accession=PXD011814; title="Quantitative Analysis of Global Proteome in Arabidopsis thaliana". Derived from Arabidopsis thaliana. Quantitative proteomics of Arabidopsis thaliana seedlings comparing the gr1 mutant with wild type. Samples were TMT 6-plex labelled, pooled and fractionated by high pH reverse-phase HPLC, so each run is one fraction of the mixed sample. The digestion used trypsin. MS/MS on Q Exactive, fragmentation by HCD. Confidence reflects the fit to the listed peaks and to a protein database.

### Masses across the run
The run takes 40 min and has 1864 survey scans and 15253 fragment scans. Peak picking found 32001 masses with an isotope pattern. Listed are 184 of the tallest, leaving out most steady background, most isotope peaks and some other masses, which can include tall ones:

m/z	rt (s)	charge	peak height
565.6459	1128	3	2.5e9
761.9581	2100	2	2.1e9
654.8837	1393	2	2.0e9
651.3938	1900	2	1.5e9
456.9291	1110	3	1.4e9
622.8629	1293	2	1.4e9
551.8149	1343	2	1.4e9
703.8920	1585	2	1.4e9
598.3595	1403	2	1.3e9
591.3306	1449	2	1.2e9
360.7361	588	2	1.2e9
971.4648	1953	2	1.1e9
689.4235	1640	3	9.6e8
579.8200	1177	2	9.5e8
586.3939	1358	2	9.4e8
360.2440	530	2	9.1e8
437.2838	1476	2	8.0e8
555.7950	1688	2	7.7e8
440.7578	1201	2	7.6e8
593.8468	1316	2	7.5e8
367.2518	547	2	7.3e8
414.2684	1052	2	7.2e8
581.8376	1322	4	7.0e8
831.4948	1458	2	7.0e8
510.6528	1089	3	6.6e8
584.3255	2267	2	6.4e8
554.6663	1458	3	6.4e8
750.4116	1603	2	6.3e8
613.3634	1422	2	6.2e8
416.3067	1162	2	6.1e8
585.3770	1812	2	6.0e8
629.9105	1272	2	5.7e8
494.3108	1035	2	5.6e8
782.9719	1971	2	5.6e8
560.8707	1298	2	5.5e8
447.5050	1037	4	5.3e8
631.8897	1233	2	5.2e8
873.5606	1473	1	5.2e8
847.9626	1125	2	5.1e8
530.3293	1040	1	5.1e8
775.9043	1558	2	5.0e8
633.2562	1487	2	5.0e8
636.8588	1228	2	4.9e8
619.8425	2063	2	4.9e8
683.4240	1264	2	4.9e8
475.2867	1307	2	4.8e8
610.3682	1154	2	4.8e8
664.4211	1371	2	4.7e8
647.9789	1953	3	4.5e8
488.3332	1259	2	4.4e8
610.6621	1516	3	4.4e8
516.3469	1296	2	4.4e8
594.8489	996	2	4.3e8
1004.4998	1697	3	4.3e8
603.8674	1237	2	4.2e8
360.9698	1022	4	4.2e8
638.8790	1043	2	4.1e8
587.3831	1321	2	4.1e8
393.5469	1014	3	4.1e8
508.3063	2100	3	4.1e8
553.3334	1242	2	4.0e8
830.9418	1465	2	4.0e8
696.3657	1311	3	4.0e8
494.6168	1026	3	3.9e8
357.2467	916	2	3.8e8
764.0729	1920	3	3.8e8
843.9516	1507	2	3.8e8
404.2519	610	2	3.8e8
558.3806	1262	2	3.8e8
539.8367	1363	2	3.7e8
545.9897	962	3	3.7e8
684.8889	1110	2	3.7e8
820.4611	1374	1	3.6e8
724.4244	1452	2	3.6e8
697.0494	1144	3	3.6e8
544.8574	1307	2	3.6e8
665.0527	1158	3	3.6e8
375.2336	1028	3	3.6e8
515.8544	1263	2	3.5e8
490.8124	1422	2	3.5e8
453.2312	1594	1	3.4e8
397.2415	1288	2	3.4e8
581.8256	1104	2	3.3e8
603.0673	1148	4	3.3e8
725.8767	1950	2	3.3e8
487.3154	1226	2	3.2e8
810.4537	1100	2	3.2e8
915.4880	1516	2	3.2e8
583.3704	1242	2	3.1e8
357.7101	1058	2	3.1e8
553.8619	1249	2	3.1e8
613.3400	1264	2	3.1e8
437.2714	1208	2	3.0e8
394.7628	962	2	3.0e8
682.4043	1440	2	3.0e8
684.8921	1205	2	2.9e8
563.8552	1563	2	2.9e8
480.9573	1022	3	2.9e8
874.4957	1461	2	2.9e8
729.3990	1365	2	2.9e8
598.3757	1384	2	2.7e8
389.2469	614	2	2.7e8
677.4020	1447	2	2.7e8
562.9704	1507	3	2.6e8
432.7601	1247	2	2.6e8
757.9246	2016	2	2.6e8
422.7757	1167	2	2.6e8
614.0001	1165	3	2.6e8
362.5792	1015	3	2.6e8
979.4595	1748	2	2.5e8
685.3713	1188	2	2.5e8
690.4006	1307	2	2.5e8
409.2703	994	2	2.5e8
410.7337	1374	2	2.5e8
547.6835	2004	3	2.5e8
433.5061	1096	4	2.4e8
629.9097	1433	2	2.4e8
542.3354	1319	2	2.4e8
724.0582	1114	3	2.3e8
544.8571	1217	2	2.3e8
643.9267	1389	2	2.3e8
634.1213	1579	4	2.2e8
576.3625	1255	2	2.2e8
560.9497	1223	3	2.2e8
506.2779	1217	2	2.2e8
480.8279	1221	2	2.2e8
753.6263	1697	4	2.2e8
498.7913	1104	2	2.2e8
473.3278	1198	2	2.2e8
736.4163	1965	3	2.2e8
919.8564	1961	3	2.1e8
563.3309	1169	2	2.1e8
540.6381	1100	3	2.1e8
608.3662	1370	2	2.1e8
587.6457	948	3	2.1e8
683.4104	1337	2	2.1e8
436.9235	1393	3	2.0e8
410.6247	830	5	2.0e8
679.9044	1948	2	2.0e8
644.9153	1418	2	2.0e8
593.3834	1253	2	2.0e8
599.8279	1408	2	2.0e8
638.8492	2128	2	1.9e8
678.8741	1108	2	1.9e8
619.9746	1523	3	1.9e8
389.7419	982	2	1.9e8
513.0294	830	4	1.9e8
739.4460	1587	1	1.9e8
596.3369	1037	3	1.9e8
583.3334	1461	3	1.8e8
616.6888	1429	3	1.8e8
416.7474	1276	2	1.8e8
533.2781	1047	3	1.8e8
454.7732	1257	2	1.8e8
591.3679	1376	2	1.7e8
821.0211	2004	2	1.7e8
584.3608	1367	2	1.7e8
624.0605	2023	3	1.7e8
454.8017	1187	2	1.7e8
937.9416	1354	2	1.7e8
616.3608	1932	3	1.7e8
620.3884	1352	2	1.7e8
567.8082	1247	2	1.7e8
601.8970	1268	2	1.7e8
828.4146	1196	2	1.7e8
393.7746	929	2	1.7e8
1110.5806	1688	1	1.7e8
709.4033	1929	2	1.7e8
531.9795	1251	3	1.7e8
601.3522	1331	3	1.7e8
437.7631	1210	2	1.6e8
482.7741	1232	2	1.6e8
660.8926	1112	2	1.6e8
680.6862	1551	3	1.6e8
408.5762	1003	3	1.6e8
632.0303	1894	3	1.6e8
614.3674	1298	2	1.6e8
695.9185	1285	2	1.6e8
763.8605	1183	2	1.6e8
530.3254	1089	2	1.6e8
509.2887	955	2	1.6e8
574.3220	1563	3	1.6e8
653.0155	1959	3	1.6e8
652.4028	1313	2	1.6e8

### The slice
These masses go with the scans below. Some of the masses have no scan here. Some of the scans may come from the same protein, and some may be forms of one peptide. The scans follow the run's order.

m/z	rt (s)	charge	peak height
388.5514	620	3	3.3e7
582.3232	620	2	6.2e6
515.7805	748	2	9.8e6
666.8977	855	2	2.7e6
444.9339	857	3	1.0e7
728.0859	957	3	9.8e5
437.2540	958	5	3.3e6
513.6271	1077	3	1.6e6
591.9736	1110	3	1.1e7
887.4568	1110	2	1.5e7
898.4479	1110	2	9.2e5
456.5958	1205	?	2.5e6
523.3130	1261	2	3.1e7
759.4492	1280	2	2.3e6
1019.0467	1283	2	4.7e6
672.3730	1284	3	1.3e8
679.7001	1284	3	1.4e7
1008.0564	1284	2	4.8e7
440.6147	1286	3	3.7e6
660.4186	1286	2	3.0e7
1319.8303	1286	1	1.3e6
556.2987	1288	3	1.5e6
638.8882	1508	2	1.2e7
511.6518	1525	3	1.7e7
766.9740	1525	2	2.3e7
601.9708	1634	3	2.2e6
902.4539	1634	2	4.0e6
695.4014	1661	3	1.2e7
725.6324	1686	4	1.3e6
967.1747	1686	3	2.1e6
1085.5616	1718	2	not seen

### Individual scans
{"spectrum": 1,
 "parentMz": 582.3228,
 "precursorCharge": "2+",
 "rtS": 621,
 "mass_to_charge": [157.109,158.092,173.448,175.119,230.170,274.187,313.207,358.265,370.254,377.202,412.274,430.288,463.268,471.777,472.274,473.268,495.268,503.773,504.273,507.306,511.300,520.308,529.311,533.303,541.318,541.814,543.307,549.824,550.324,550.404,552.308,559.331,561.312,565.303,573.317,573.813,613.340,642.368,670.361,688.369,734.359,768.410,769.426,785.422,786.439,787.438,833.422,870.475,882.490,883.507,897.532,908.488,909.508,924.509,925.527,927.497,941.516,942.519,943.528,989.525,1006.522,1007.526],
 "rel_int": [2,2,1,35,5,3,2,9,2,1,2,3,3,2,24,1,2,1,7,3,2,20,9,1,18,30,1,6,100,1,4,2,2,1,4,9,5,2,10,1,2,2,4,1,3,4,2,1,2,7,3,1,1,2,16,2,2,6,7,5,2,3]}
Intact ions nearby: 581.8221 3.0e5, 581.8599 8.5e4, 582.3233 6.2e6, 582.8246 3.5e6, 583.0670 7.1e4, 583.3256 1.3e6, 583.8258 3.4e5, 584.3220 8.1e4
Marked peaks: y1 +R 175.119, y3 +VR 430.288, y4 +E 559.331, y5 +E 688.369, y6 +V 787.438, b1 +[TMT6plex]-M[Oxidation] 377.202, b4 +VEE 734.359, b5 +V 833.422, b6 +R 989.525, b6 2+ 495.268, y1-H2O 157.109, y1-NH3 158.092, y2-H2O 313.207, y3-H2O 412.274, y4-H2O 541.318, y5-H2O 670.361, y6-H2O 769.426, b6-CH4SO 925.527, p-CH4SO 2+ 550.324, p-H2O 2+ 573.317, p-NH3 2+ 573.813, whole tag 230.170
Peptide call: [TMT6plex]-M[Oxidation]VEEVRR
ID confidence: 0.99
Lower-ranked matches: nothing close
Source protein: Pyrophosphate-energized vacuolar membrane proton pump 1 (AVP1, P31414)

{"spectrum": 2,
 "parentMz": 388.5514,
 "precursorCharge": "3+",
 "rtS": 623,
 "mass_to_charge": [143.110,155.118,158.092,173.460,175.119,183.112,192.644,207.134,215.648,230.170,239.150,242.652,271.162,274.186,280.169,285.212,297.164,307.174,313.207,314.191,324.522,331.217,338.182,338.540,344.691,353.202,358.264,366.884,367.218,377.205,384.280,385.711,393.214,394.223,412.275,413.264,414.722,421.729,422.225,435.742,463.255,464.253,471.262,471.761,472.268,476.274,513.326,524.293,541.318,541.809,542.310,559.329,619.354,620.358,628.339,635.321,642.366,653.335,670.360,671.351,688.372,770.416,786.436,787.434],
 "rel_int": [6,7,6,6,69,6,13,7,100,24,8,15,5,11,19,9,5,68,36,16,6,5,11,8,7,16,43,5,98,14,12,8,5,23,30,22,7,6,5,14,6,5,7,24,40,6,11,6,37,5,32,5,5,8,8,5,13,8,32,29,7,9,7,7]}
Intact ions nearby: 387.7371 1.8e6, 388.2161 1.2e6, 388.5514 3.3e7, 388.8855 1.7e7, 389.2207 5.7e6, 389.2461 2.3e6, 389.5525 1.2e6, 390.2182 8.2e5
Same neutral mass as scan 1, at another charge and at about the same time. Recurring here: scan 1's b1, y1, y4, y5 and y6.
Marked peaks: y1 +R 175.119, y2 +R 331.217, y3 2+ +V 215.648, y4 +E 559.329, y4 2+ 280.169, y5 +E 688.372, y5 2+ 344.691, y6 +V 787.434, y6 2+ 394.223, b1 +[TMT6plex]-M[Oxidation] 377.205, b2 +V 476.274, y1-NH3 158.092, y2-H2O 313.207, y2-NH3 314.191, y3-H2O 412.275, y3-NH3 413.264, y3-NH3 2+ 207.134, y4-H2O 541.318, y4-NH3 542.310, y4-H2O 2+ 271.162, y5-H2O 670.360, y5-NH3 671.351, y6-NH3 770.416, y6-NH3 2+ 385.711, p-CH4SO 3+ 367.218, whole tag 230.170
Peptide call: [TMT6plex]-M[Oxidation]VEEVRR
ID confidence: 0.99
Lower-ranked matches: nothing close
Source protein: Pyrophosphate-energized vacuolar membrane proton pump 1 (AVP1, P31414)

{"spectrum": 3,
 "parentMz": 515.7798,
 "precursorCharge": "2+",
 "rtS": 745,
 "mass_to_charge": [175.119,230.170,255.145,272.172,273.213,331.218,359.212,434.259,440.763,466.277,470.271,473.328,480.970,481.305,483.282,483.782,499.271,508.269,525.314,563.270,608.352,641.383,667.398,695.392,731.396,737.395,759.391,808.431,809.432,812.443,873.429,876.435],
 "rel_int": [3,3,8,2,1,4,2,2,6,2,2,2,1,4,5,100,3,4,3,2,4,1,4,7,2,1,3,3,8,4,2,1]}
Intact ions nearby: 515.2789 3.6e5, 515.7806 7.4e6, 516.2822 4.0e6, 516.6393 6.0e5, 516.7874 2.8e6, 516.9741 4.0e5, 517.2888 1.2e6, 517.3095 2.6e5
Marked peaks: y1 +R 175.119, y2 +P 272.172, y5 +GPV 525.314, b1 +[TMT6plex]-E 359.212, b3 +M[Oxidation]G 563.270, b5 +PV 759.391, y2-NH3 255.145, y6-CH4SO 608.352, b3-CH4SO 499.271, b5-CH4SO 695.392, a1 331.218, a5 731.396, p-CH4SO 2+ 483.782, whole tag 230.170
Peptide call: [TMT6plex]-EM[Oxidation]GPVPR
ID confidence: 0.90
Lower-ranked matches: nothing close
Source protein: Acetate/butyrate--CoA ligase AAE7, peroxisomal (AAE7, Q8VZF1)

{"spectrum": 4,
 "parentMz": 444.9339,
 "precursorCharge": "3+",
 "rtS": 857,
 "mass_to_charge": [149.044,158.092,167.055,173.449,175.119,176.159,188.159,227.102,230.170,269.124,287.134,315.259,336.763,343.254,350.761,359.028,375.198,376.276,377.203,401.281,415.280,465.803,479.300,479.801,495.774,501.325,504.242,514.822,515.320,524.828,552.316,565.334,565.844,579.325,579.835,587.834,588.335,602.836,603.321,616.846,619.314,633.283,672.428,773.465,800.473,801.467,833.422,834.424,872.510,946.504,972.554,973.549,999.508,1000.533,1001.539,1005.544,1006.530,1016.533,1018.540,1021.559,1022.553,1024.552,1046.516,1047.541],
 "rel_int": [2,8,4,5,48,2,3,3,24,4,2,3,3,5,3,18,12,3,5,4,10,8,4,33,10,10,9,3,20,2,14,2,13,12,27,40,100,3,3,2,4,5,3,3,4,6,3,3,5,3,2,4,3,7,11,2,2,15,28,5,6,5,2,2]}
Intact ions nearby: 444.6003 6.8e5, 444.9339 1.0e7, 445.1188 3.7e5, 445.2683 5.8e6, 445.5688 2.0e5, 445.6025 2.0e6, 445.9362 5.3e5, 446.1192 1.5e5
Marked peaks: y1 +R 175.119, y3 +AE 375.198, y4 +E 504.242, y5 +E 633.283, y6 2+ +K[TMT6plex] 495.774, b1 +[TMT6plex]-L 343.254, b2 2+ +K[TMT6plex] 350.761, b3 2+ +E 415.280, b4 2+ +E 479.801, b5 2+ +A 515.320, y1-NH3 158.092, y2-NH3 287.134, a1 315.259, whole tag 230.170
Peptide call: [TMT6plex]-LK[TMT6plex]EEAER
ID confidence: 0.99
Lower-ranked matches: nothing close
Source protein: Late embryogenesis abundant protein (LEA) family protein (At3g17520, F4J573)

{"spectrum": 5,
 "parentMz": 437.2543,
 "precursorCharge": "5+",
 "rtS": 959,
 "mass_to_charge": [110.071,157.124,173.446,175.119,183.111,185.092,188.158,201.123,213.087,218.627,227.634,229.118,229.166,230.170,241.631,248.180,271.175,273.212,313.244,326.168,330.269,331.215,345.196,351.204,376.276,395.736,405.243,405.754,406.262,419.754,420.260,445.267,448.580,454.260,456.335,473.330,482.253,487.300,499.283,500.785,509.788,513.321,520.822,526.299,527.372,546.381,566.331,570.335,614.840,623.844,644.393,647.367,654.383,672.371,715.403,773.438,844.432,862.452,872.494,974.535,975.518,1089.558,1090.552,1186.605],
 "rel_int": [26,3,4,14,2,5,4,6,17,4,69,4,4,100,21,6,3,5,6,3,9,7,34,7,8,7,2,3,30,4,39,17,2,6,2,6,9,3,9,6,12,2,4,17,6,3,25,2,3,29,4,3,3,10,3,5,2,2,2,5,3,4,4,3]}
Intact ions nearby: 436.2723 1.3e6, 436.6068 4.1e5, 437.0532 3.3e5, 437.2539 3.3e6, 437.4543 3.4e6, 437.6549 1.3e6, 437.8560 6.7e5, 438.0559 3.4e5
Marked peaks: y1 +R 175.119, y3 2+ +K[TMT6plex]E 331.215, y4 2+ +E 395.736, y5 2+ +V 445.267, y6 2+ +E 509.788, y7 2+ +L 566.331, y8 2+ +D 623.844, y9 2+ +P 672.371, y9 3+ 448.580, b1 +[TMT6plex]-D 345.196, b2 +H 482.253, b2 2+ 241.631, b3 2+ +K[TMT6plex] 420.260, b5 2+ +PD 526.299, b5 3+ 351.204, b7 2+ +LE 647.367, y3-NH3 644.393, y4-NH3 773.438, y5-NH3 872.494, y6-H2O 2+ 500.785, y8-H2O 2+ 614.840, a2 454.260, int. PD-CO 185.092, int. DL-CO 201.123, int. PD 213.087, int. DL 229.118, int. PDL 326.168, imm. H 110.071, whole tag 230.170
Peptide call: [TMT6plex]-DHK[TMT6plex]PDLEVEK[TMT6plex]ER
ID confidence: 0.99
Lower-ranked matches: nothing close
Source protein: Probable protein phosphatase 2C 21 (PPC4-2, O81716)

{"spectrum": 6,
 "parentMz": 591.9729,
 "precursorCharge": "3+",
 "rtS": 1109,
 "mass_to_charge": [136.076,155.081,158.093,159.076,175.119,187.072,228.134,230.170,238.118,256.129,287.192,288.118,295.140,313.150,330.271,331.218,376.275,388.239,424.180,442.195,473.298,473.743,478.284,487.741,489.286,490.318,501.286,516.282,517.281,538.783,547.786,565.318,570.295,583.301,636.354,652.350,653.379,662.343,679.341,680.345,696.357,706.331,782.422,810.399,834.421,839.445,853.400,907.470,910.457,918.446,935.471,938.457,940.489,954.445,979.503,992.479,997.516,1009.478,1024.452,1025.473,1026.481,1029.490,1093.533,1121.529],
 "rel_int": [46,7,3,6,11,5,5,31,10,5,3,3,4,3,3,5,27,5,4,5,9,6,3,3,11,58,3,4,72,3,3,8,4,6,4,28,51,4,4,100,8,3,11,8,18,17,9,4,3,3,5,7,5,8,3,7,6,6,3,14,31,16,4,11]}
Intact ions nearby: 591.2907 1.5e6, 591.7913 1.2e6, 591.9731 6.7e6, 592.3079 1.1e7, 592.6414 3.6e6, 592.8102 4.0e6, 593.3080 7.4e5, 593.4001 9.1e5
Marked peaks: y1 +K[TMT6plex] 376.275, y2 +N 490.318, y3 +Y 653.379, y4 +E 782.422, y5 +G 839.445, y6 +T 940.489, y7 +G 997.516, y8 2+ +P 547.786, b1 +[TMT6plex]-G 287.192, b2 +T 388.239, b3 +E 517.281, b4 +Y 680.345, b6 +PG 834.421, b7 +T 935.471, b8 +G 992.479, b9 +E 1121.529, y3-NH3 636.354, y7-H2O 979.503, y8-H2O 2+ 538.783, a3 489.286, a4 652.350, a7 907.470, a9 1093.533, int. PG 155.081, int. GT 159.076, int. GE 187.072, int. PGT-H2O 238.118, int. PGT 256.129, int. TGE 288.118, int. PGTG 313.150, int. PGTGE 442.195, imm. Y 136.076, whole tag 230.170
Peptide call: [TMT6plex]-GTEYPGTGEYNK[TMT6plex]
ID confidence: 0.99
Lower-ranked matches: nothing close
Source protein: Peptide methionine sulfoxide reductase B2, chloroplastic (MSRB2, Q9C5C8)

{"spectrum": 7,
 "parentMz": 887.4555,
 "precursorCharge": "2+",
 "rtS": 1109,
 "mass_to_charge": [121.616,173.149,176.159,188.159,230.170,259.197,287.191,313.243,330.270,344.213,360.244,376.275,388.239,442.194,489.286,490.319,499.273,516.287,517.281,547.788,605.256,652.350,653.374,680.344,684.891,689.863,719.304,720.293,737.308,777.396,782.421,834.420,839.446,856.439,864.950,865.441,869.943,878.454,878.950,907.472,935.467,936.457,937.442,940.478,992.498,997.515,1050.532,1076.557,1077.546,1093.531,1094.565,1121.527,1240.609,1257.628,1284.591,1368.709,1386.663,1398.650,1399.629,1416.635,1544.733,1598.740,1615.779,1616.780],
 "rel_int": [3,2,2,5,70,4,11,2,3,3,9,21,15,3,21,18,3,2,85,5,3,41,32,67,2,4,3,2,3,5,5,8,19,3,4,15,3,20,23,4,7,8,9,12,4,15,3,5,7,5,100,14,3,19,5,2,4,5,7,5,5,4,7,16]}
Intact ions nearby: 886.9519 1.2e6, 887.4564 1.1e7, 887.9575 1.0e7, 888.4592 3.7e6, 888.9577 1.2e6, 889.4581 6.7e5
Same neutral mass as scan 6, at another charge and at about the same time. The peaks in common include that scan's b9, y1, y2, y3, y4, y5, y7 and y8 2+.
Marked peaks: y1 +K[TMT6plex] 376.275, y2 +N 490.319, y3 +Y 653.374, y4 +E 782.421, y5 +G 839.446, y7 +GT 997.515, y8 +P 1094.565, y8 2+ 547.788, y9 +Y 1257.628, y10 +E 1386.663, b1 +[TMT6plex]-G 287.191, b2 +T 388.239, b3 +E 517.281, b4 +Y 680.344, b5 +P 777.396, b6 +G 834.420, b7 +T 935.467, b8 +G 992.498, b9 +E 1121.527, b10 +Y 1284.591, b11 +N 1398.650, y8-H2O 1076.557, y8-NH3 1077.546, y9-NH3 1240.609, b3-H2O 499.273, a1 259.197, a2 360.244, a3 489.286, a4 652.350, a7 907.472, a9 1093.531, p-H2O 2+ 878.454, p-NH3 2+ 878.950, int. PGTGE 442.194, int. PGTGEY 605.256, whole tag 230.170
Peptide call: [TMT6plex]-GTEYPGTGEYNK[TMT6plex]
ID confidence: 0.99
Lower-ranked matches: nothing close
Source protein: Peptide methionine sulfoxide reductase B2, chloroplastic (MSRB2, Q9C5C8)

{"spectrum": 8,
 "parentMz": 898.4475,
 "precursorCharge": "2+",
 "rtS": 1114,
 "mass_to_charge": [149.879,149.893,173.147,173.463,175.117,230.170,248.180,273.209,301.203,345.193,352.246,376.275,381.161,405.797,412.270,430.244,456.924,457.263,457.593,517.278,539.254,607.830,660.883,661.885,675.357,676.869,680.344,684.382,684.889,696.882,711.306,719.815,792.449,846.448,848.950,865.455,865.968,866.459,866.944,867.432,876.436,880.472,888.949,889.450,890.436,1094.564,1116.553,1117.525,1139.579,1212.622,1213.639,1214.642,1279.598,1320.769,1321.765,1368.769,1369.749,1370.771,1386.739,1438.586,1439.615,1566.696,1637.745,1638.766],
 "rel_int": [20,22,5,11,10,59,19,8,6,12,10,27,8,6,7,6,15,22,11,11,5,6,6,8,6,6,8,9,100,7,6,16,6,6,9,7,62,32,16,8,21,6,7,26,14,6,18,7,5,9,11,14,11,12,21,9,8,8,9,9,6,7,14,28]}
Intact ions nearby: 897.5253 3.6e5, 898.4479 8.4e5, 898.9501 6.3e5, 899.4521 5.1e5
Marked peaks: y1 +K[TMT6plex] 376.275, y8 1116.553, y9 +Y 1279.598, b3 +[TMT6plex]-GTE 517.278, b4 +Y 680.344, p-H2O 2+ 889.450, whole tag 230.170
Peptide call: [TMT6plex]-GTEYPGTGEYNK[TMT6plex] with a sodium ion in place of a proton (+21.982 Da); the site is not settled
ID confidence: 0.30
Lower-ranked matches: nothing close
Source protein: Peptide methionine sulfoxide reductase B2, chloroplastic (MSRB2, Q9C5C8), if the peptide is right

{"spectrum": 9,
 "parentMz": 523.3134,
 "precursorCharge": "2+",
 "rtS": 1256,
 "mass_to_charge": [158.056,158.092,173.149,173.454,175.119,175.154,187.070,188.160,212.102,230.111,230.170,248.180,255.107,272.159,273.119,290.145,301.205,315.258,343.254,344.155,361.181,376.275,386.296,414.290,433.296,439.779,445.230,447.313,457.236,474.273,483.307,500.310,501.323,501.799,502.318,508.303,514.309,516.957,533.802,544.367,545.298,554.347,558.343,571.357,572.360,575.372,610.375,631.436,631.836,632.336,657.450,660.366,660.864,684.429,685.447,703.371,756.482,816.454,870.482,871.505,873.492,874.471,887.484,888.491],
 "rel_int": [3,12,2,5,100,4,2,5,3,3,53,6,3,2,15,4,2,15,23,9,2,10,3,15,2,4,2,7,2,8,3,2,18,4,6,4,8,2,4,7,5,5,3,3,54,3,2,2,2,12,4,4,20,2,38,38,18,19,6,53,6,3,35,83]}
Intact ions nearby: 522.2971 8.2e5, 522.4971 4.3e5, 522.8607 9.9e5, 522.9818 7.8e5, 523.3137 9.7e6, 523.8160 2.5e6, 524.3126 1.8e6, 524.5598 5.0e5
Marked peaks: y1 +R 175.119, y2 +D 290.145, y3 +A 361.181, y5 +AL 545.298, y6 +S 632.336, y7 +A 703.371, b1 +[TMT6plex]-L 343.254, b2 +A 414.290, b3 +S 501.323, b4 +A 572.360, b5 +L 685.447, b6 +A 756.482, b7 +D 871.505, y1-NH3 158.092, y2-NH3 273.119, y3-NH3 344.155, y4-NH3 457.236, b3-H2O 483.307, b4-H2O 554.347, a1 315.258, a2 386.296, a4 544.367, a5 657.450, p-H2O 2+ 514.309, int. AD 187.070, int. ASA-H2O 212.102, int. ASA 230.111, int. SAL 272.159, whole tag 230.170
Peptide call: [TMT6plex]-LASALADR
ID confidence: 0.99
Lower-ranked matches: nothing close
Source protein: Acetate/butyrate--CoA ligase AAE7, peroxisomal (AAE7, Q8VZF1)

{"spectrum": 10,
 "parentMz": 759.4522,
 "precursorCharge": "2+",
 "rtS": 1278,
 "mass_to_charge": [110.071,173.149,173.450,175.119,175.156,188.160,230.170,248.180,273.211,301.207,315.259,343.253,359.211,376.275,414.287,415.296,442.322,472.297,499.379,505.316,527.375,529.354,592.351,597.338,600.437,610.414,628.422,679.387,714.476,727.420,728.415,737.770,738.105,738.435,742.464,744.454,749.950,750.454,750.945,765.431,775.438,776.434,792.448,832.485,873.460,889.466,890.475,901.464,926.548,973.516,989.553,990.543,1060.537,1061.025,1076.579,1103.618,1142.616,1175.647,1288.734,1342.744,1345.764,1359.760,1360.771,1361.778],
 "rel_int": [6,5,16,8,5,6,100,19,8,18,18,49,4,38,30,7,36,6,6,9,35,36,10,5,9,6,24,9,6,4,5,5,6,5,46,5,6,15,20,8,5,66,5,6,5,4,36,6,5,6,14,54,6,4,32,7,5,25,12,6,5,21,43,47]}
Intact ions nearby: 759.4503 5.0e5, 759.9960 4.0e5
Marked peaks: y1 +K[TMT6plex] 376.275, y2 +E 505.316, y3 +S 592.351, y4 +S 679.387, y5 +P 776.434, y6 +N 890.475, y7 +V 989.553, y8 +S 1076.579, y9 +V 1175.647, b1 +[TMT6plex]-L 343.253, b2 +V 442.322, b3 +S 529.354, b4 +V 628.422, b5 +N 742.464, b7 +PS 926.548, b9 +SE 1142.616, b4-H2O 610.414, a1 315.259, whole tag 230.170
Peptide call: [TMT6plex]-LVSVNPSSEK[TMT6plex]
ID confidence: 0.99
Lower-ranked matches: nothing close
Source protein: Exocyst subunit Exo70 family protein (AT9943_LOCUS22623, A0A7G2FNS0)

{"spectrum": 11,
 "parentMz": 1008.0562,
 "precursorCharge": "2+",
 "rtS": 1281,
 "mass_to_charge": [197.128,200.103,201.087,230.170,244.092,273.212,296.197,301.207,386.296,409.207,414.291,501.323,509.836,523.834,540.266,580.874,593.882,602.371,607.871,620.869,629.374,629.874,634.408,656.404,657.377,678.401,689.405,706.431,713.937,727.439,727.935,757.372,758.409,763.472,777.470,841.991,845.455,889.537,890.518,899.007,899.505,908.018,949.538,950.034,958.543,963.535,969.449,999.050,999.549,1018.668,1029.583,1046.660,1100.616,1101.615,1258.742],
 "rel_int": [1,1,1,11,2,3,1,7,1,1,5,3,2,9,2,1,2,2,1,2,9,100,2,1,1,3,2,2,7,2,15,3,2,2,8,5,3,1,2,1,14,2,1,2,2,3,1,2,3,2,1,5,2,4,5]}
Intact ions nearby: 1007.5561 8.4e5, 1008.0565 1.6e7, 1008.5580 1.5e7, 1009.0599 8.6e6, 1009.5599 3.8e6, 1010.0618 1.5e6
Marked peaks: y7 757.372, y9 +PD 969.449, b1 +[TMT6plex]-A 301.207, b2 +L 414.291, b3 +S 501.323, b4 +T 602.371, b5 +S 689.405, b6 +K[TMT6plex] 1046.660, b8 +PD 1258.742, b8 2+ 629.874, b9 2+ +P 678.401, b10 2+ +V 727.935, b11 2+ +V 777.470, b12 2+ +E 841.991, b13 2+ +D 899.505, b14 2+ +Q 963.535, y2-H2O 200.103, y2-NH3 201.087, b8-H2O 2+ 620.869, a1 273.212, a2 386.296, a6 1018.668, p-H2O 2+ 999.050, p-NH3 2+ 999.549, int. PV 197.128, int. DQ 244.092, int. PVV 296.197, int. PDPV 409.207, int. PVVED 540.266, int. SK[TMT6plex]PD 657.377, whole tag 230.170
Peptide call: [TMT6plex]-ALSTSK[TMT6plex]PDPVVEDQA
ID confidence: 0.99
Lower-ranked matches: nothing close
Source protein: Small ribosomal subunit protein uS5x (RPS2C, P49688)

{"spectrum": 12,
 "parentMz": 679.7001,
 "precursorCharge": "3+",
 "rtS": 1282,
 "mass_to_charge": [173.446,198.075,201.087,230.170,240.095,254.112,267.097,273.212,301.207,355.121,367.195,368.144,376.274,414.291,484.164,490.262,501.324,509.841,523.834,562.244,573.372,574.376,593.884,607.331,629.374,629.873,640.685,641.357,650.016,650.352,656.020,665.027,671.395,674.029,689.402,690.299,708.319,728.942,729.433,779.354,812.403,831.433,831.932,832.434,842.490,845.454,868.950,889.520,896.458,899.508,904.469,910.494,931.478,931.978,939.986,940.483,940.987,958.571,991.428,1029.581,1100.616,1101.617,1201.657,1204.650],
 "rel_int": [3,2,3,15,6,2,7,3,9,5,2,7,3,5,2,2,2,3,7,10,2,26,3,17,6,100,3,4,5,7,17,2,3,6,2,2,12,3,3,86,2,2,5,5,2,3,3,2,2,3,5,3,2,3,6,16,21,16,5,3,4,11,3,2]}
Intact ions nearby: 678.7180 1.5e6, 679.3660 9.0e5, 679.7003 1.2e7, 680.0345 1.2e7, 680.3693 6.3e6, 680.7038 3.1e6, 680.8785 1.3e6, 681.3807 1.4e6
Relative to scan 11, the neutral mass is about 21.98 Da heavier. Recurring here: that scan's b1, b2, b3, b5 and b8 2+. Shifted by that mass, divided by the ion's charge: scan 11's b13 2+ to 910.494, y7 to 779.354, y9 to 991.428.
Marked peaks: y3 +D[Cation:Na]QA 355.121, y4 +E 484.164, y7 +PVV 779.354, y9 +PD 991.428, y13 2+ 812.403, y14 2+ +L 868.950, b1 +[TMT6plex]-A 301.207, b2 +L 414.291, b3 +S 501.324, b5 +TS 689.402, b6 2+ +K[TMT6plex] 523.834, b8 2+ +PD 629.873, b13 2+ 910.494, y2-NH3 201.087, b5-H2O 671.395, a1 273.212, p-NH3 3+ 674.029, int. PVVED[Cation:Na] 562.244, whole tag 230.170
Peptide call: [TMT6plex]-ALSTSK[TMT6plex]PDPVVEDQA and a sodium ion in place of a proton (+21.982 Da), position not fixed by the fragments
ID confidence: 0.90
Lower-ranked matches: nothing close
Source protein: Small ribosomal subunit protein uS5x (RPS2C, P49688)

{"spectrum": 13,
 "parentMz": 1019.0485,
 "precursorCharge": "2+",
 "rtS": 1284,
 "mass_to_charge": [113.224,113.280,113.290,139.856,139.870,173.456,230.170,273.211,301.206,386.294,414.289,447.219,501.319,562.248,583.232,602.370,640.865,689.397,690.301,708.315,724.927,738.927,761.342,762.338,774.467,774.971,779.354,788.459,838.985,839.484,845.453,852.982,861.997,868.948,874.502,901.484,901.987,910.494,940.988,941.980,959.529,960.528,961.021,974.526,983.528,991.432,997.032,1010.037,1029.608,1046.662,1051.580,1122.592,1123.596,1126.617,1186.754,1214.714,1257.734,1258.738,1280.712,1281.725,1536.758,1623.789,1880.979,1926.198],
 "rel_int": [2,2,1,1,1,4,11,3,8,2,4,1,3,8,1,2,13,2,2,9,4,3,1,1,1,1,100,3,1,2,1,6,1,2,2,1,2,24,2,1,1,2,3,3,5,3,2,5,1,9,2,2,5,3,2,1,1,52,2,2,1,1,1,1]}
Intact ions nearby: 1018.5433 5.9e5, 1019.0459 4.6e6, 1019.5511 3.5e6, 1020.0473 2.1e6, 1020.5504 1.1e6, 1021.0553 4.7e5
Same neutral mass and time as scan 12, whose b2, b3, b5, b13 2+, y7, y9 and y14 2+ recur. So this is probably the same peptide, though this scan can't settle it alone.
Marked peaks: -
Peptide call: no confident match

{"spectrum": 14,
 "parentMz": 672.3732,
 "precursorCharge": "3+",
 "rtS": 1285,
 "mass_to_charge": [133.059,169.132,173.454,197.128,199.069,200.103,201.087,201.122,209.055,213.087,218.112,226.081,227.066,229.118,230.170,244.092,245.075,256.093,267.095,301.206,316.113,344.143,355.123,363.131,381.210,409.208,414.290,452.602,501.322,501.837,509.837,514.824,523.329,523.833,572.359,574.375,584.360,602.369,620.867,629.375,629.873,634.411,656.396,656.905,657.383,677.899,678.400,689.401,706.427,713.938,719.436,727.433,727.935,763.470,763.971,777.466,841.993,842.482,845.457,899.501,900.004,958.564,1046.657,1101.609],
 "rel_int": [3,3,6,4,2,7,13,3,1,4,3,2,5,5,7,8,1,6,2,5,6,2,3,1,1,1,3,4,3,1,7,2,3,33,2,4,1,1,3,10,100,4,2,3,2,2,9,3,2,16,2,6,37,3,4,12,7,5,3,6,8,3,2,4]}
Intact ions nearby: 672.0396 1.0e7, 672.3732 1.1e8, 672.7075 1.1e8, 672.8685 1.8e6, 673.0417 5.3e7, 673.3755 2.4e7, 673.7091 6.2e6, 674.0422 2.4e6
Same neutral mass as scan 11, in a different charge state and at about the same time. The peaks in common include scan 11's b5, b6, b8 2+, b9 2+, b10 2+, b11 2+, b12 2+ and b13 2+.
Marked peaks: y2 +QA 218.112, b1 +[TMT6plex]-A 301.206, b2 +L 414.290, b3 +S 501.322, b4 +T 602.369, b5 +S 689.401, b6 +K[TMT6plex] 1046.657, b6 2+ 523.833, b7 2+ +P 572.359, b8 2+ +D 629.873, b9 2+ +P 678.400, b10 2+ +V 727.935, b11 2+ +V 777.466, b12 2+ +E 841.993, b13 2+ +D 899.501, y2-H2O 200.103, y2-NH3 201.087, y3-NH3 316.113, b4-H2O 584.360, b6-H2O 2+ 514.824, b8-H2O 2+ 620.867, a4 574.375, int. PV-CO 169.132, int. PV 197.128, int. LS 201.122, int. PD 213.087, int. ED-H2O 227.066, int. VE 229.118, int. DQ 244.092, int. ED 245.075, int. VED 344.143, int. PDPV 409.208, whole tag 230.170, b13 2+ 13C 900.004
Peptide call: [TMT6plex]-ALSTSK[TMT6plex]PDPVVEDQA
ID confidence: 0.99
Lower-ranked matches: nothing close
Source protein: Small ribosomal subunit protein uS5x (RPS2C, P49688)

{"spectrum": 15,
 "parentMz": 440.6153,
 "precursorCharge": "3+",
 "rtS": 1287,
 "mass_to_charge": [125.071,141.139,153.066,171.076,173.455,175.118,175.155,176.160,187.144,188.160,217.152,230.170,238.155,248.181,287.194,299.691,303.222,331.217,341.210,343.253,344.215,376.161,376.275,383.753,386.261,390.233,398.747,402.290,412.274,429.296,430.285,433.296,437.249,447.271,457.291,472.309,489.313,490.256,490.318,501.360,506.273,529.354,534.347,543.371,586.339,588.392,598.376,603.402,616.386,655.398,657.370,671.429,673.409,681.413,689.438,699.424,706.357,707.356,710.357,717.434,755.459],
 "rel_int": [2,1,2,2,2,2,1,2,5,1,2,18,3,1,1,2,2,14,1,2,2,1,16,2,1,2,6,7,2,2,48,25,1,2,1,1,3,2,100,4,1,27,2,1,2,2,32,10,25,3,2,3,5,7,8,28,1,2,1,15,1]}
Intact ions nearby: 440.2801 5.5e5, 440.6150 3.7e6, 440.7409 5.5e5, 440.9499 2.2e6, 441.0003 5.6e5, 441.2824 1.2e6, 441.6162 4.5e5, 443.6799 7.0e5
Marked peaks: y1 +K[TMT6plex] 376.275, y2 +G 433.296, y2 2+ 217.152, y3 +G 490.318, y4 +L 603.402, b1 +[TMT6plex]-T 331.217, b2 +V 430.285, b3 +V 529.354, b4 +S 616.386, b5 +T 717.434, y3-H2O 472.309, y5-NH3 2+ 344.215, b2-H2O 412.274, b4-H2O 598.376, b5-H2O 699.424, a1 303.222, a2 402.290, a3 501.360, a4 588.392, a5 689.438, whole tag 230.170
Peptide call: [TMT6plex]-TVVSTLGGK[TMT6plex]
ID confidence: 0.99
Lower-ranked matches: nothing close
Source protein: Probable inactive shikimate kinase like 2, chloroplastic (SKL2, O82290)

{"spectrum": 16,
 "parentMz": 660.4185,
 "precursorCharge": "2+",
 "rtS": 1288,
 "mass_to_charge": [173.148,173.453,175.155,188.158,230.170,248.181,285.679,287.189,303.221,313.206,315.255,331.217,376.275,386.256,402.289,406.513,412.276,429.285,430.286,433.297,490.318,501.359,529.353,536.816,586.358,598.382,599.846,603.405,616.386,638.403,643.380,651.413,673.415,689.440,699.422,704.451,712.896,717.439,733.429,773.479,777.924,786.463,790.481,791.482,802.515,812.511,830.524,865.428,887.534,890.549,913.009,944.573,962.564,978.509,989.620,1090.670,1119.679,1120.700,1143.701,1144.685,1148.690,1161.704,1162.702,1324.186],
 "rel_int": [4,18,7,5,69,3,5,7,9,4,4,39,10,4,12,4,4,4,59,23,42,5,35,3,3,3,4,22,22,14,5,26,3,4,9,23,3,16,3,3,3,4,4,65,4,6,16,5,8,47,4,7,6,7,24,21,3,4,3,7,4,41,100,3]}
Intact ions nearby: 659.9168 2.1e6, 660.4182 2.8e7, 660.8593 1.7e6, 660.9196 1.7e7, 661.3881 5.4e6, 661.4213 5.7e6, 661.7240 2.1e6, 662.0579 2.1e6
The same neutral mass as scan 15, in a different charge state and at about the same time. Recurring here: that scan's b2, b3, b4, b5, y1, y2, y3 and y4.
Marked peaks: y1 +K[TMT6plex] 376.275, y2 +G 433.297, y3 +G 490.318, y4 +L 603.405, y5 +T 704.451, y6 +S 791.482, y7 +V 890.549, y8 +V 989.620, b1 +[TMT6plex]-T 331.217, b2 +V 430.286, b3 +V 529.353, b4 +S 616.386, b5 +T 717.439, b6 +L 830.524, b7 +G 887.534, y6-H2O 773.479, b2-H2O 412.276, b4-H2O 598.382, b5-H2O 699.422, b6-H2O 812.511, a1 303.221, a2 402.289, a3 501.359, a5 689.440, p-H2O 2+ 651.413, whole tag 230.170
Peptide call: [TMT6plex]-TVVSTLGGK[TMT6plex]
ID confidence: 0.99
Lower-ranked matches: nothing close
Source protein: Probable inactive shikimate kinase like 2, chloroplastic (SKL2, O82290)

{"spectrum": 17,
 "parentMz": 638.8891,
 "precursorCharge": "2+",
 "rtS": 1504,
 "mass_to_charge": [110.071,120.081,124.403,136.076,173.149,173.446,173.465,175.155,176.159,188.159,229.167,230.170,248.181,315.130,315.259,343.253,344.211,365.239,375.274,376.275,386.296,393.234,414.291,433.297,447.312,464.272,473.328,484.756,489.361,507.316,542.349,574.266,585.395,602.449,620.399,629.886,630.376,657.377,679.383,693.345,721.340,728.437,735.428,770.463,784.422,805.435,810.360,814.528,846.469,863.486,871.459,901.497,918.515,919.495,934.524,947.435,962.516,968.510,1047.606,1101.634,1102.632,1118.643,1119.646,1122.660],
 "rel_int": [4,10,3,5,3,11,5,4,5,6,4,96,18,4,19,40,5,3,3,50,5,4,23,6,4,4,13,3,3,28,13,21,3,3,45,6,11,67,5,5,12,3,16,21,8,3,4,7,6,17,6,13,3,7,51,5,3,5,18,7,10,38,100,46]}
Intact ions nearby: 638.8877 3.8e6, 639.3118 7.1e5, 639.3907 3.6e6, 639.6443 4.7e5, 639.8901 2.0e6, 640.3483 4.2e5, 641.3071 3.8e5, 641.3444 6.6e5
Marked peaks: y1 +K[TMT6plex] 376.275, y2 +M 507.316, y3 +I 620.399, y4 +D 735.428, y5 +Q 863.486, y6 +A 934.524, b1 +[TMT6plex]-L 343.253, b2 +A 414.291, b3 +Q 542.349, b4 +D 657.377, b5 +I 770.463, b6 +M 901.497, a1 315.259, a2 386.296, p-H2O 2+ 629.886, p-NH3 2+ 630.376, int. AQD 315.130, whole tag 230.170
Peptide call: [TMT6plex]-LAQDIMK[TMT6plex]
ID confidence: 0.99
Lower-ranked matches: nothing close
Source protein: Acetate/butyrate--CoA ligase AAE7, peroxisomal (AAE7, Q8VZF1)

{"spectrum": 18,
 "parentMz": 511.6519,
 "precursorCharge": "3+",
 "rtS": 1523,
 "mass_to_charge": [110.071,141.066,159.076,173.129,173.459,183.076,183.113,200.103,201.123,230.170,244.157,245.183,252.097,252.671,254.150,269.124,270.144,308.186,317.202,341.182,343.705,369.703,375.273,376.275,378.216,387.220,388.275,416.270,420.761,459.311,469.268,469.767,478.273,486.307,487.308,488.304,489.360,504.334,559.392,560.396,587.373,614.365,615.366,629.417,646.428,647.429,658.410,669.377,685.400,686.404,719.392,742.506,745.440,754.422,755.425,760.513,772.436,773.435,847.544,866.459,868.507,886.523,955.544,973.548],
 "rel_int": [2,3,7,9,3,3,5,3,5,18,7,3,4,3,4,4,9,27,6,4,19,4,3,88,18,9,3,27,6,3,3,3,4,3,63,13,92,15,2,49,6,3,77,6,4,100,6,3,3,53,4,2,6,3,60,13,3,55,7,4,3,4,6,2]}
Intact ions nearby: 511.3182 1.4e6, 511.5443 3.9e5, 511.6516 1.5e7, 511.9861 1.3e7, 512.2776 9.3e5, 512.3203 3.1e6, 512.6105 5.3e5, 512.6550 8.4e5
Marked peaks: y1 +K[TMT6plex] 376.275, y2 +L 489.360, y2 2+ 245.183, y3 +A 560.396, y4 +S 647.429, y5 +L 760.513, y6 +S 847.544, b1 +[TMT6plex]-S 317.202, b2 +V 416.270, b3 +A 487.308, b4 +Q 615.366, b5 +A 686.404, b6 +S 773.435, b7 +L 886.523, b8 +S 973.548, y4-H2O 629.417, y5-H2O 742.506, b5-NH3 669.377, b6-H2O 755.425, b7-H2O 868.507, b8-H2O 955.544, a2 388.275, a3 459.311, a4 587.373, a5 658.410, a6 745.440, int. AS-H2O 141.066, int. AS 159.076, int. SL-CO 173.129, int. SL-H2O 183.113, int. AQ 200.103, int. SL 201.123, whole tag 230.170
Peptide call: [TMT6plex]-SVAQASLSALK[TMT6plex]
ID confidence: 0.99
Lower-ranked matches: nothing close
Source protein: Probable inactive shikimate kinase like 2, chloroplastic (SKL2, O82290)

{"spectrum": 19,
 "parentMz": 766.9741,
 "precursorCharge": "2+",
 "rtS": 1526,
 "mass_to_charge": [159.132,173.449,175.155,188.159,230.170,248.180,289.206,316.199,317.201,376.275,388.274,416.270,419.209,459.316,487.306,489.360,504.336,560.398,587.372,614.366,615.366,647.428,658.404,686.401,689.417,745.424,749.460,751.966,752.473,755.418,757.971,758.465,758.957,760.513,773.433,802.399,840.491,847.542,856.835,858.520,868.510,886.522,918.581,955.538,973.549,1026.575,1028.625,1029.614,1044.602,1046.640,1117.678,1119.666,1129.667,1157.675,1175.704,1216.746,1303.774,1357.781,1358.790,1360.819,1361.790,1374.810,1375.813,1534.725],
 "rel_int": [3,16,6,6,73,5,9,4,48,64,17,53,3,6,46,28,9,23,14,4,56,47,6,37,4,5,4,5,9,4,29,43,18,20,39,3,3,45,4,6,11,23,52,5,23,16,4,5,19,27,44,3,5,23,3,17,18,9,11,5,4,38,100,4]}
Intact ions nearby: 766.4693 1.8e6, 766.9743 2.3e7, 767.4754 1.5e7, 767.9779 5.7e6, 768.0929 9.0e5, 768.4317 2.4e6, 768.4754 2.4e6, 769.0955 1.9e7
Same neutral mass as scan 18, in a different charge state and at about the same time. Recurring here: that scan's b7, b8, y1, y2, y3, y4, y5 and y6.
Marked peaks: y1 +K[TMT6plex] 376.275, y2 +L 489.360, y3 +A 560.398, y4 +S 647.428, y5 +L 760.513, y6 +S 847.542, y7 +A 918.581, y8 +Q 1046.640, y9 +A 1117.678, y10 +V 1216.746, b1 +[TMT6plex]-S 317.201, b2 +V 416.270, b3 +A 487.306, b4 +Q 615.366, b5 +A 686.401, b6 +S 773.433, b7 +L 886.522, b8 +S 973.549, b10 +AL 1157.675, y8-H2O 1028.625, y8-NH3 1029.614, b6-H2O 755.418, b7-H2O 868.510, b8-H2O 955.538, b9-H2O 1026.575, a1 289.206, a2 388.274, a3 459.316, a4 587.372, a5 658.404, a7 858.520, p-H2O 2+ 757.971, p-NH3 2+ 758.465, whole tag 230.170
Peptide call: [TMT6plex]-SVAQASLSALK[TMT6plex]
ID confidence: 0.99
Lower-ranked matches: nothing close
Source protein: Probable inactive shikimate kinase like 2, chloroplastic (SKL2, O82290)

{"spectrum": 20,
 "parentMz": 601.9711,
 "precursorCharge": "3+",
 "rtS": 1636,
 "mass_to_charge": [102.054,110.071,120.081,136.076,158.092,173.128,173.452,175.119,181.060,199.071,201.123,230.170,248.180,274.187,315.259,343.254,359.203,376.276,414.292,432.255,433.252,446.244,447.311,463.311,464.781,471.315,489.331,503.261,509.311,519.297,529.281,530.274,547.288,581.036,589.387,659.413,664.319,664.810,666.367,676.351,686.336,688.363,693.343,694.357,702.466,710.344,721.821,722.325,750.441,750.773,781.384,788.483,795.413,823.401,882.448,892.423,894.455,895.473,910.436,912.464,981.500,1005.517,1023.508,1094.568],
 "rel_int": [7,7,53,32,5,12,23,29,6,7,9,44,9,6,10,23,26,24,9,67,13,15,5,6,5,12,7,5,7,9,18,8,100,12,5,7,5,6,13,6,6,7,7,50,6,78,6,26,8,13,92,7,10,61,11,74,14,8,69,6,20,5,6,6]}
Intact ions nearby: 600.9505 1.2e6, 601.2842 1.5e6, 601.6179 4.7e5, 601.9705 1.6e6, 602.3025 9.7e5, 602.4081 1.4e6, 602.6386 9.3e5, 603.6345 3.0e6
Marked peaks: y1 +R 175.119, y2 +V 274.187, y4 +GT 432.255, y6 +YD 710.344, y7 +A 781.384, y8 +L 894.455, y9 +S 981.500, b2 +[TMT6plex]-SE 446.244, b3 +T 547.288, b4 +F 694.357, b5 +E 823.401, b6 +S 910.436, b7 +L 1023.508, b8 +A 1094.568, y1-NH3 158.092, b3-H2O 529.281, b4-H2O 676.351, b6-H2O 892.423, b7-H2O 1005.517, a3 519.297, a4 666.367, int. SL-CO 173.128, int. SL 201.123, imm. E 102.054, imm. F 120.081, imm. Y 136.076, whole tag 230.170
Peptide call: [TMT6plex]-SETFESLAYDGTVR
ID confidence: 0.99
Lower-ranked matches: nothing close
Source protein: Cytosolic IMP-GMP specific 5-nucleotidase, putative (At1g75210, Q8RWN4)

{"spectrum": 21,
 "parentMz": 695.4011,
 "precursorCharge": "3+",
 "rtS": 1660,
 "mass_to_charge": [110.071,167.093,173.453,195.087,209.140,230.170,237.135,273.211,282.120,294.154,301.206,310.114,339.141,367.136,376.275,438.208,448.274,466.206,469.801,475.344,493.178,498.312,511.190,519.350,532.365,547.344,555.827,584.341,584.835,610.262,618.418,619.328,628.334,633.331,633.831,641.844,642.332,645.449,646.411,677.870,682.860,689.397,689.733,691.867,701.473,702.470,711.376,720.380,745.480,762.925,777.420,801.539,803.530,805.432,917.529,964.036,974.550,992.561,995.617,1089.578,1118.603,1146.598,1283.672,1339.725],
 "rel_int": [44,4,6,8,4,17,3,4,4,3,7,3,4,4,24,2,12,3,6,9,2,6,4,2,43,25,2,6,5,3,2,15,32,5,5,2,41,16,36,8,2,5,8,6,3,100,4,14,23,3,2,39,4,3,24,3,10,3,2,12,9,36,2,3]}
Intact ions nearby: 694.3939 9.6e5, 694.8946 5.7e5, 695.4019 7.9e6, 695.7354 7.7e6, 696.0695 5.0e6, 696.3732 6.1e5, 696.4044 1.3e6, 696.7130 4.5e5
Marked peaks: y1 +K[TMT6plex] 376.275, y2 +V 475.344, y3 +G 532.365, y4 +L 645.449, y5 +G 702.470, y6 +V 801.539, y7 2+ +H 469.801, y8 +G 995.617, y8 2+ 498.312, y9 2+ +N[Deamidated] 555.827, y10 2+ +G 584.341, y11 2+ +D 641.844, y12 +G 1339.725, b1 +[TMT6plex]-A 301.206, b2 +F 448.274, b3 +V 547.344, b4 +V 646.411, b5 +V 745.480, b7 +GD 917.529, b8 +G 974.550, b9 +N[Deamidated] 1089.578, b10 +G 1146.598, b11 2+ +H 642.332, b12 2+ +V 691.867, b13 2+ +G 720.380, b15 2+ +LG 805.432, b11-H2O 2+ 633.331, b12-H2O 2+ 682.860, b13-H2O 2+ 711.376, a1 273.211, a3 519.350, a4 618.418, a10 1118.603, p-H2O 3+ 689.397, int. GH-CO 167.093, int. GH 195.087, int. HV-CO 209.140, int. HV 237.135, int. GHV 294.154, int. N[Deamidated]GH 310.114, int. GN[Deamidated]GH 367.136, imm. H 110.071, whole tag 230.170, b11-H2O 2+ 13C 633.831, p-H2O 3+ 13C 689.733
Peptide call: [TMT6plex]-AFVVVGDGN[Deamidated]GHVGLGVK[TMT6plex]
ID confidence: 0.99
Lower-ranked matches: nothing close
Source protein: Small ribosomal subunit protein uS5x (RPS2C, P49688) (or a close relative)

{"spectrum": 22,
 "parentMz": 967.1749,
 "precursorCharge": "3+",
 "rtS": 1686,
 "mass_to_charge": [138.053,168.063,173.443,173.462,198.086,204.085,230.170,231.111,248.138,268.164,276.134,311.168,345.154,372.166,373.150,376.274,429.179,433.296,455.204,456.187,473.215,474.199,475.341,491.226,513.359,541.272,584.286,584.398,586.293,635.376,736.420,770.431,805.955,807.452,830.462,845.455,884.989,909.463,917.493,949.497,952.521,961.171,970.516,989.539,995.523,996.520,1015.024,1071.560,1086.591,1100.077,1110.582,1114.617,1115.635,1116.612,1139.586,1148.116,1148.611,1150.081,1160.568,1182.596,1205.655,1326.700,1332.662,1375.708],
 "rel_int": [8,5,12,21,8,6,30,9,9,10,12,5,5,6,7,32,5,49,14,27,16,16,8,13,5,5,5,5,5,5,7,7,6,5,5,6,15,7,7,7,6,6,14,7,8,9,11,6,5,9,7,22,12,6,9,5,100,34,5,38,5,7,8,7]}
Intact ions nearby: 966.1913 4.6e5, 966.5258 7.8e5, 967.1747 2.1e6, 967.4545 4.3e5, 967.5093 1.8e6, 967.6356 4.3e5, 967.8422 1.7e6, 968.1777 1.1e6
Marked peaks: y1 +K[TMT6plex] 376.274, y2 +V 475.341, y3 +C[Carbamidomethyl] 635.376, y4 +T 736.420, y5 +A 807.452, y6 +Y 970.516, y8 +PD 1182.596, y9 2+ +K[TMT6plex] 770.431, y10 2+ +A 805.955, y12 2+ +GT 884.989, y13 2+ +E 949.497, y14 2+ +M 1015.024, y15 2+ +L 1071.560, y16 2+ +G 1100.077, y17 2+ +P 1148.611, b2 +QF 276.134, b4 +NT 491.226, y6-H2O 952.521, y17-H2O 2+ 1139.586, b3-H2O 372.166, b3-NH3 373.150, b4-H2O 473.215, b4-NH3 474.199, b5-H2O 586.293, a2 248.138, p-H2O 3+ 961.171, int. IPG 268.164, whole tag 230.170
Peptide call: QFNTIPGLMEGTAK[TMT6plex]PDYATC[Carbamidomethyl]VK[TMT6plex]
ID confidence: 0.99
Lower-ranked matches: nothing close
Source protein: Pyrophosphate-energized vacuolar membrane proton pump 1 (AVP1, P31414)

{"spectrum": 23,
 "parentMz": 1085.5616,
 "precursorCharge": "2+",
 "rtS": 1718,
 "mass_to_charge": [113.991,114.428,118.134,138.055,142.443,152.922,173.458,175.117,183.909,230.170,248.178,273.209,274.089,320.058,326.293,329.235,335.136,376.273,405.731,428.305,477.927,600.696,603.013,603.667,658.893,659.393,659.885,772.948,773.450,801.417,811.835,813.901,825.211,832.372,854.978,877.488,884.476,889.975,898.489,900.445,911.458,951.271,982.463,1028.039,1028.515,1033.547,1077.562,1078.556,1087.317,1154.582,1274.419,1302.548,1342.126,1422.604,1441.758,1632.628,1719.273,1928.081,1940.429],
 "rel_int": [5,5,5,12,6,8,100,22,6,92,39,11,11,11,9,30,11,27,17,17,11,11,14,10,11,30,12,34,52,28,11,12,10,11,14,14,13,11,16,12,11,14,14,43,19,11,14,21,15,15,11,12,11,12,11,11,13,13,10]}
Marked peaks: -
Peptide call: unidentified

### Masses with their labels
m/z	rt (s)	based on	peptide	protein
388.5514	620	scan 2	[TMT6plex]-M[Oxidation]VEEVRR	AVP1
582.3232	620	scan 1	[TMT6plex]-M[Oxidation]VEEVRR	AVP1
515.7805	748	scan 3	[TMT6plex]-EM[Oxidation]GPVPR	AAE7
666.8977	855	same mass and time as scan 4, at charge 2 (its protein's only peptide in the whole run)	[TMT6plex]-LK[TMT6plex]EEAER	Late embryogenesis abundant protein (LEA) family protein (F4J573) (rests on one peptide)
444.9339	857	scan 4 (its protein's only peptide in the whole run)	[TMT6plex]-LK[TMT6plex]EEAER	Late embryogenesis abundant protein (LEA) family protein (F4J573) (rests on one peptide)
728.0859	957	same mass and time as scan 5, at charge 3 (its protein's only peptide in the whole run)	[TMT6plex]-DHK[TMT6plex]PDLEVEK[TMT6plex]ER	PPC4-2 (rests on one peptide)
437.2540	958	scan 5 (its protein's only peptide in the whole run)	[TMT6plex]-DHK[TMT6plex]PDLEVEK[TMT6plex]ER	PPC4-2 (rests on one peptide)
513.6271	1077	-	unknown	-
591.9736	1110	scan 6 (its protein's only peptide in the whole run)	[TMT6plex]-GTEYPGTGEYNK[TMT6plex]	MSRB2 (rests on one peptide)
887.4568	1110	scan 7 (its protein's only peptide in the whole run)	[TMT6plex]-GTEYPGTGEYNK[TMT6plex]	MSRB2 (rests on one peptide)
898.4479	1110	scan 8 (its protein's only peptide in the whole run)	[TMT6plex]-GTEYPGTGEYNK[TMT6plex] + a sodium ion in place of a proton (+21.982 Da) (site open) (only a guess)	MSRB2, if the peptide is right (rests on one peptide)
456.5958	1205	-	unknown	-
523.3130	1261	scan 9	[TMT6plex]-LASALADR	AAE7
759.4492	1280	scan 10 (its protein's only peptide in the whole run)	[TMT6plex]-LVSVNPSSEK[TMT6plex]	Exocyst subunit Exo70 family protein (A0A7G2FNS0) (rests on one peptide)
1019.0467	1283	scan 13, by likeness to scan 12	[TMT6plex]-ALSTSK[TMT6plex]PDPVVEDQA plus a sodium ion in place of a proton (+21.982 Da), site not determined	RPS2C
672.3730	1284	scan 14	[TMT6plex]-ALSTSK[TMT6plex]PDPVVEDQA	RPS2C
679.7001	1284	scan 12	[TMT6plex]-ALSTSK[TMT6plex]PDPVVEDQA + a sodium ion in place of a proton (+21.982 Da) (site open)	RPS2C
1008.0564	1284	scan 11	[TMT6plex]-ALSTSK[TMT6plex]PDPVVEDQA	RPS2C
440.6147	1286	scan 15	[TMT6plex]-TVVSTLGGK[TMT6plex]	SKL2
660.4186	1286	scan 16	[TMT6plex]-TVVSTLGGK[TMT6plex]	SKL2
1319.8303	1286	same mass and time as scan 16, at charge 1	[TMT6plex]-TVVSTLGGK[TMT6plex]	SKL2
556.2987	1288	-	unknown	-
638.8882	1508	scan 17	[TMT6plex]-LAQDIMK[TMT6plex]	AAE7
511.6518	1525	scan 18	[TMT6plex]-SVAQASLSALK[TMT6plex]	SKL2
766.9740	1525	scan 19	[TMT6plex]-SVAQASLSALK[TMT6plex]	SKL2
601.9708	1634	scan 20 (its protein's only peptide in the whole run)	[TMT6plex]-SETFESLAYDGTVR	Cytosolic IMP-GMP specific 5-nucleotidase, putative (Q8RWN4) (rests on one peptide)
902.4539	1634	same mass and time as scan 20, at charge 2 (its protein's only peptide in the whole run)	[TMT6plex]-SETFESLAYDGTVR	Cytosolic IMP-GMP specific 5-nucleotidase, putative (Q8RWN4) (rests on one peptide)
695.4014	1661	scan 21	[TMT6plex]-AFVVVGDGN[Deamidated]GHVGLGVK[TMT6plex]	RPS2C (or a close relative)
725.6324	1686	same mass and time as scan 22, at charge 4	QFNTIPGLMEGTAK[TMT6plex]PDYATC[Carbamidomethyl]VK[TMT6plex]	AVP1
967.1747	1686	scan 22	QFNTIPGLMEGTAK[TMT6plex]PDYATC[Carbamidomethyl]VK[TMT6plex]	AVP1
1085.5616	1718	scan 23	unknown	-

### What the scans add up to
- Scans 1, 2 and 22: 2 peptides of Pyrophosphate-energized vacuolar membrane proton pump 1 (AVP1, P31414). These scans cover residues 608-636 of its 770 residues.
- Scans 3, 9 and 17: 3 peptides of Acetate/butyrate--CoA ligase AAE7, peroxisomal (AAE7, Q8VZF1). These scans cover residues 60-67, 515-521 and 560-566 of its 569 residues.
- Scans 11, 12, 14 and 21: 2 peptides of Small ribosomal subunit protein uS5x (RPS2C, P49688). These scans cover residues 120-136 and 271-285 of its 285 residues. 1 of the peptides could also come from a close relative.
- Scans 15, 16, 18 and 19: 2 peptides of Probable inactive shikimate kinase like 2, chloroplastic (SKL2, O82290). These scans cover residues 257-265 and 331-341 of its 387 residues.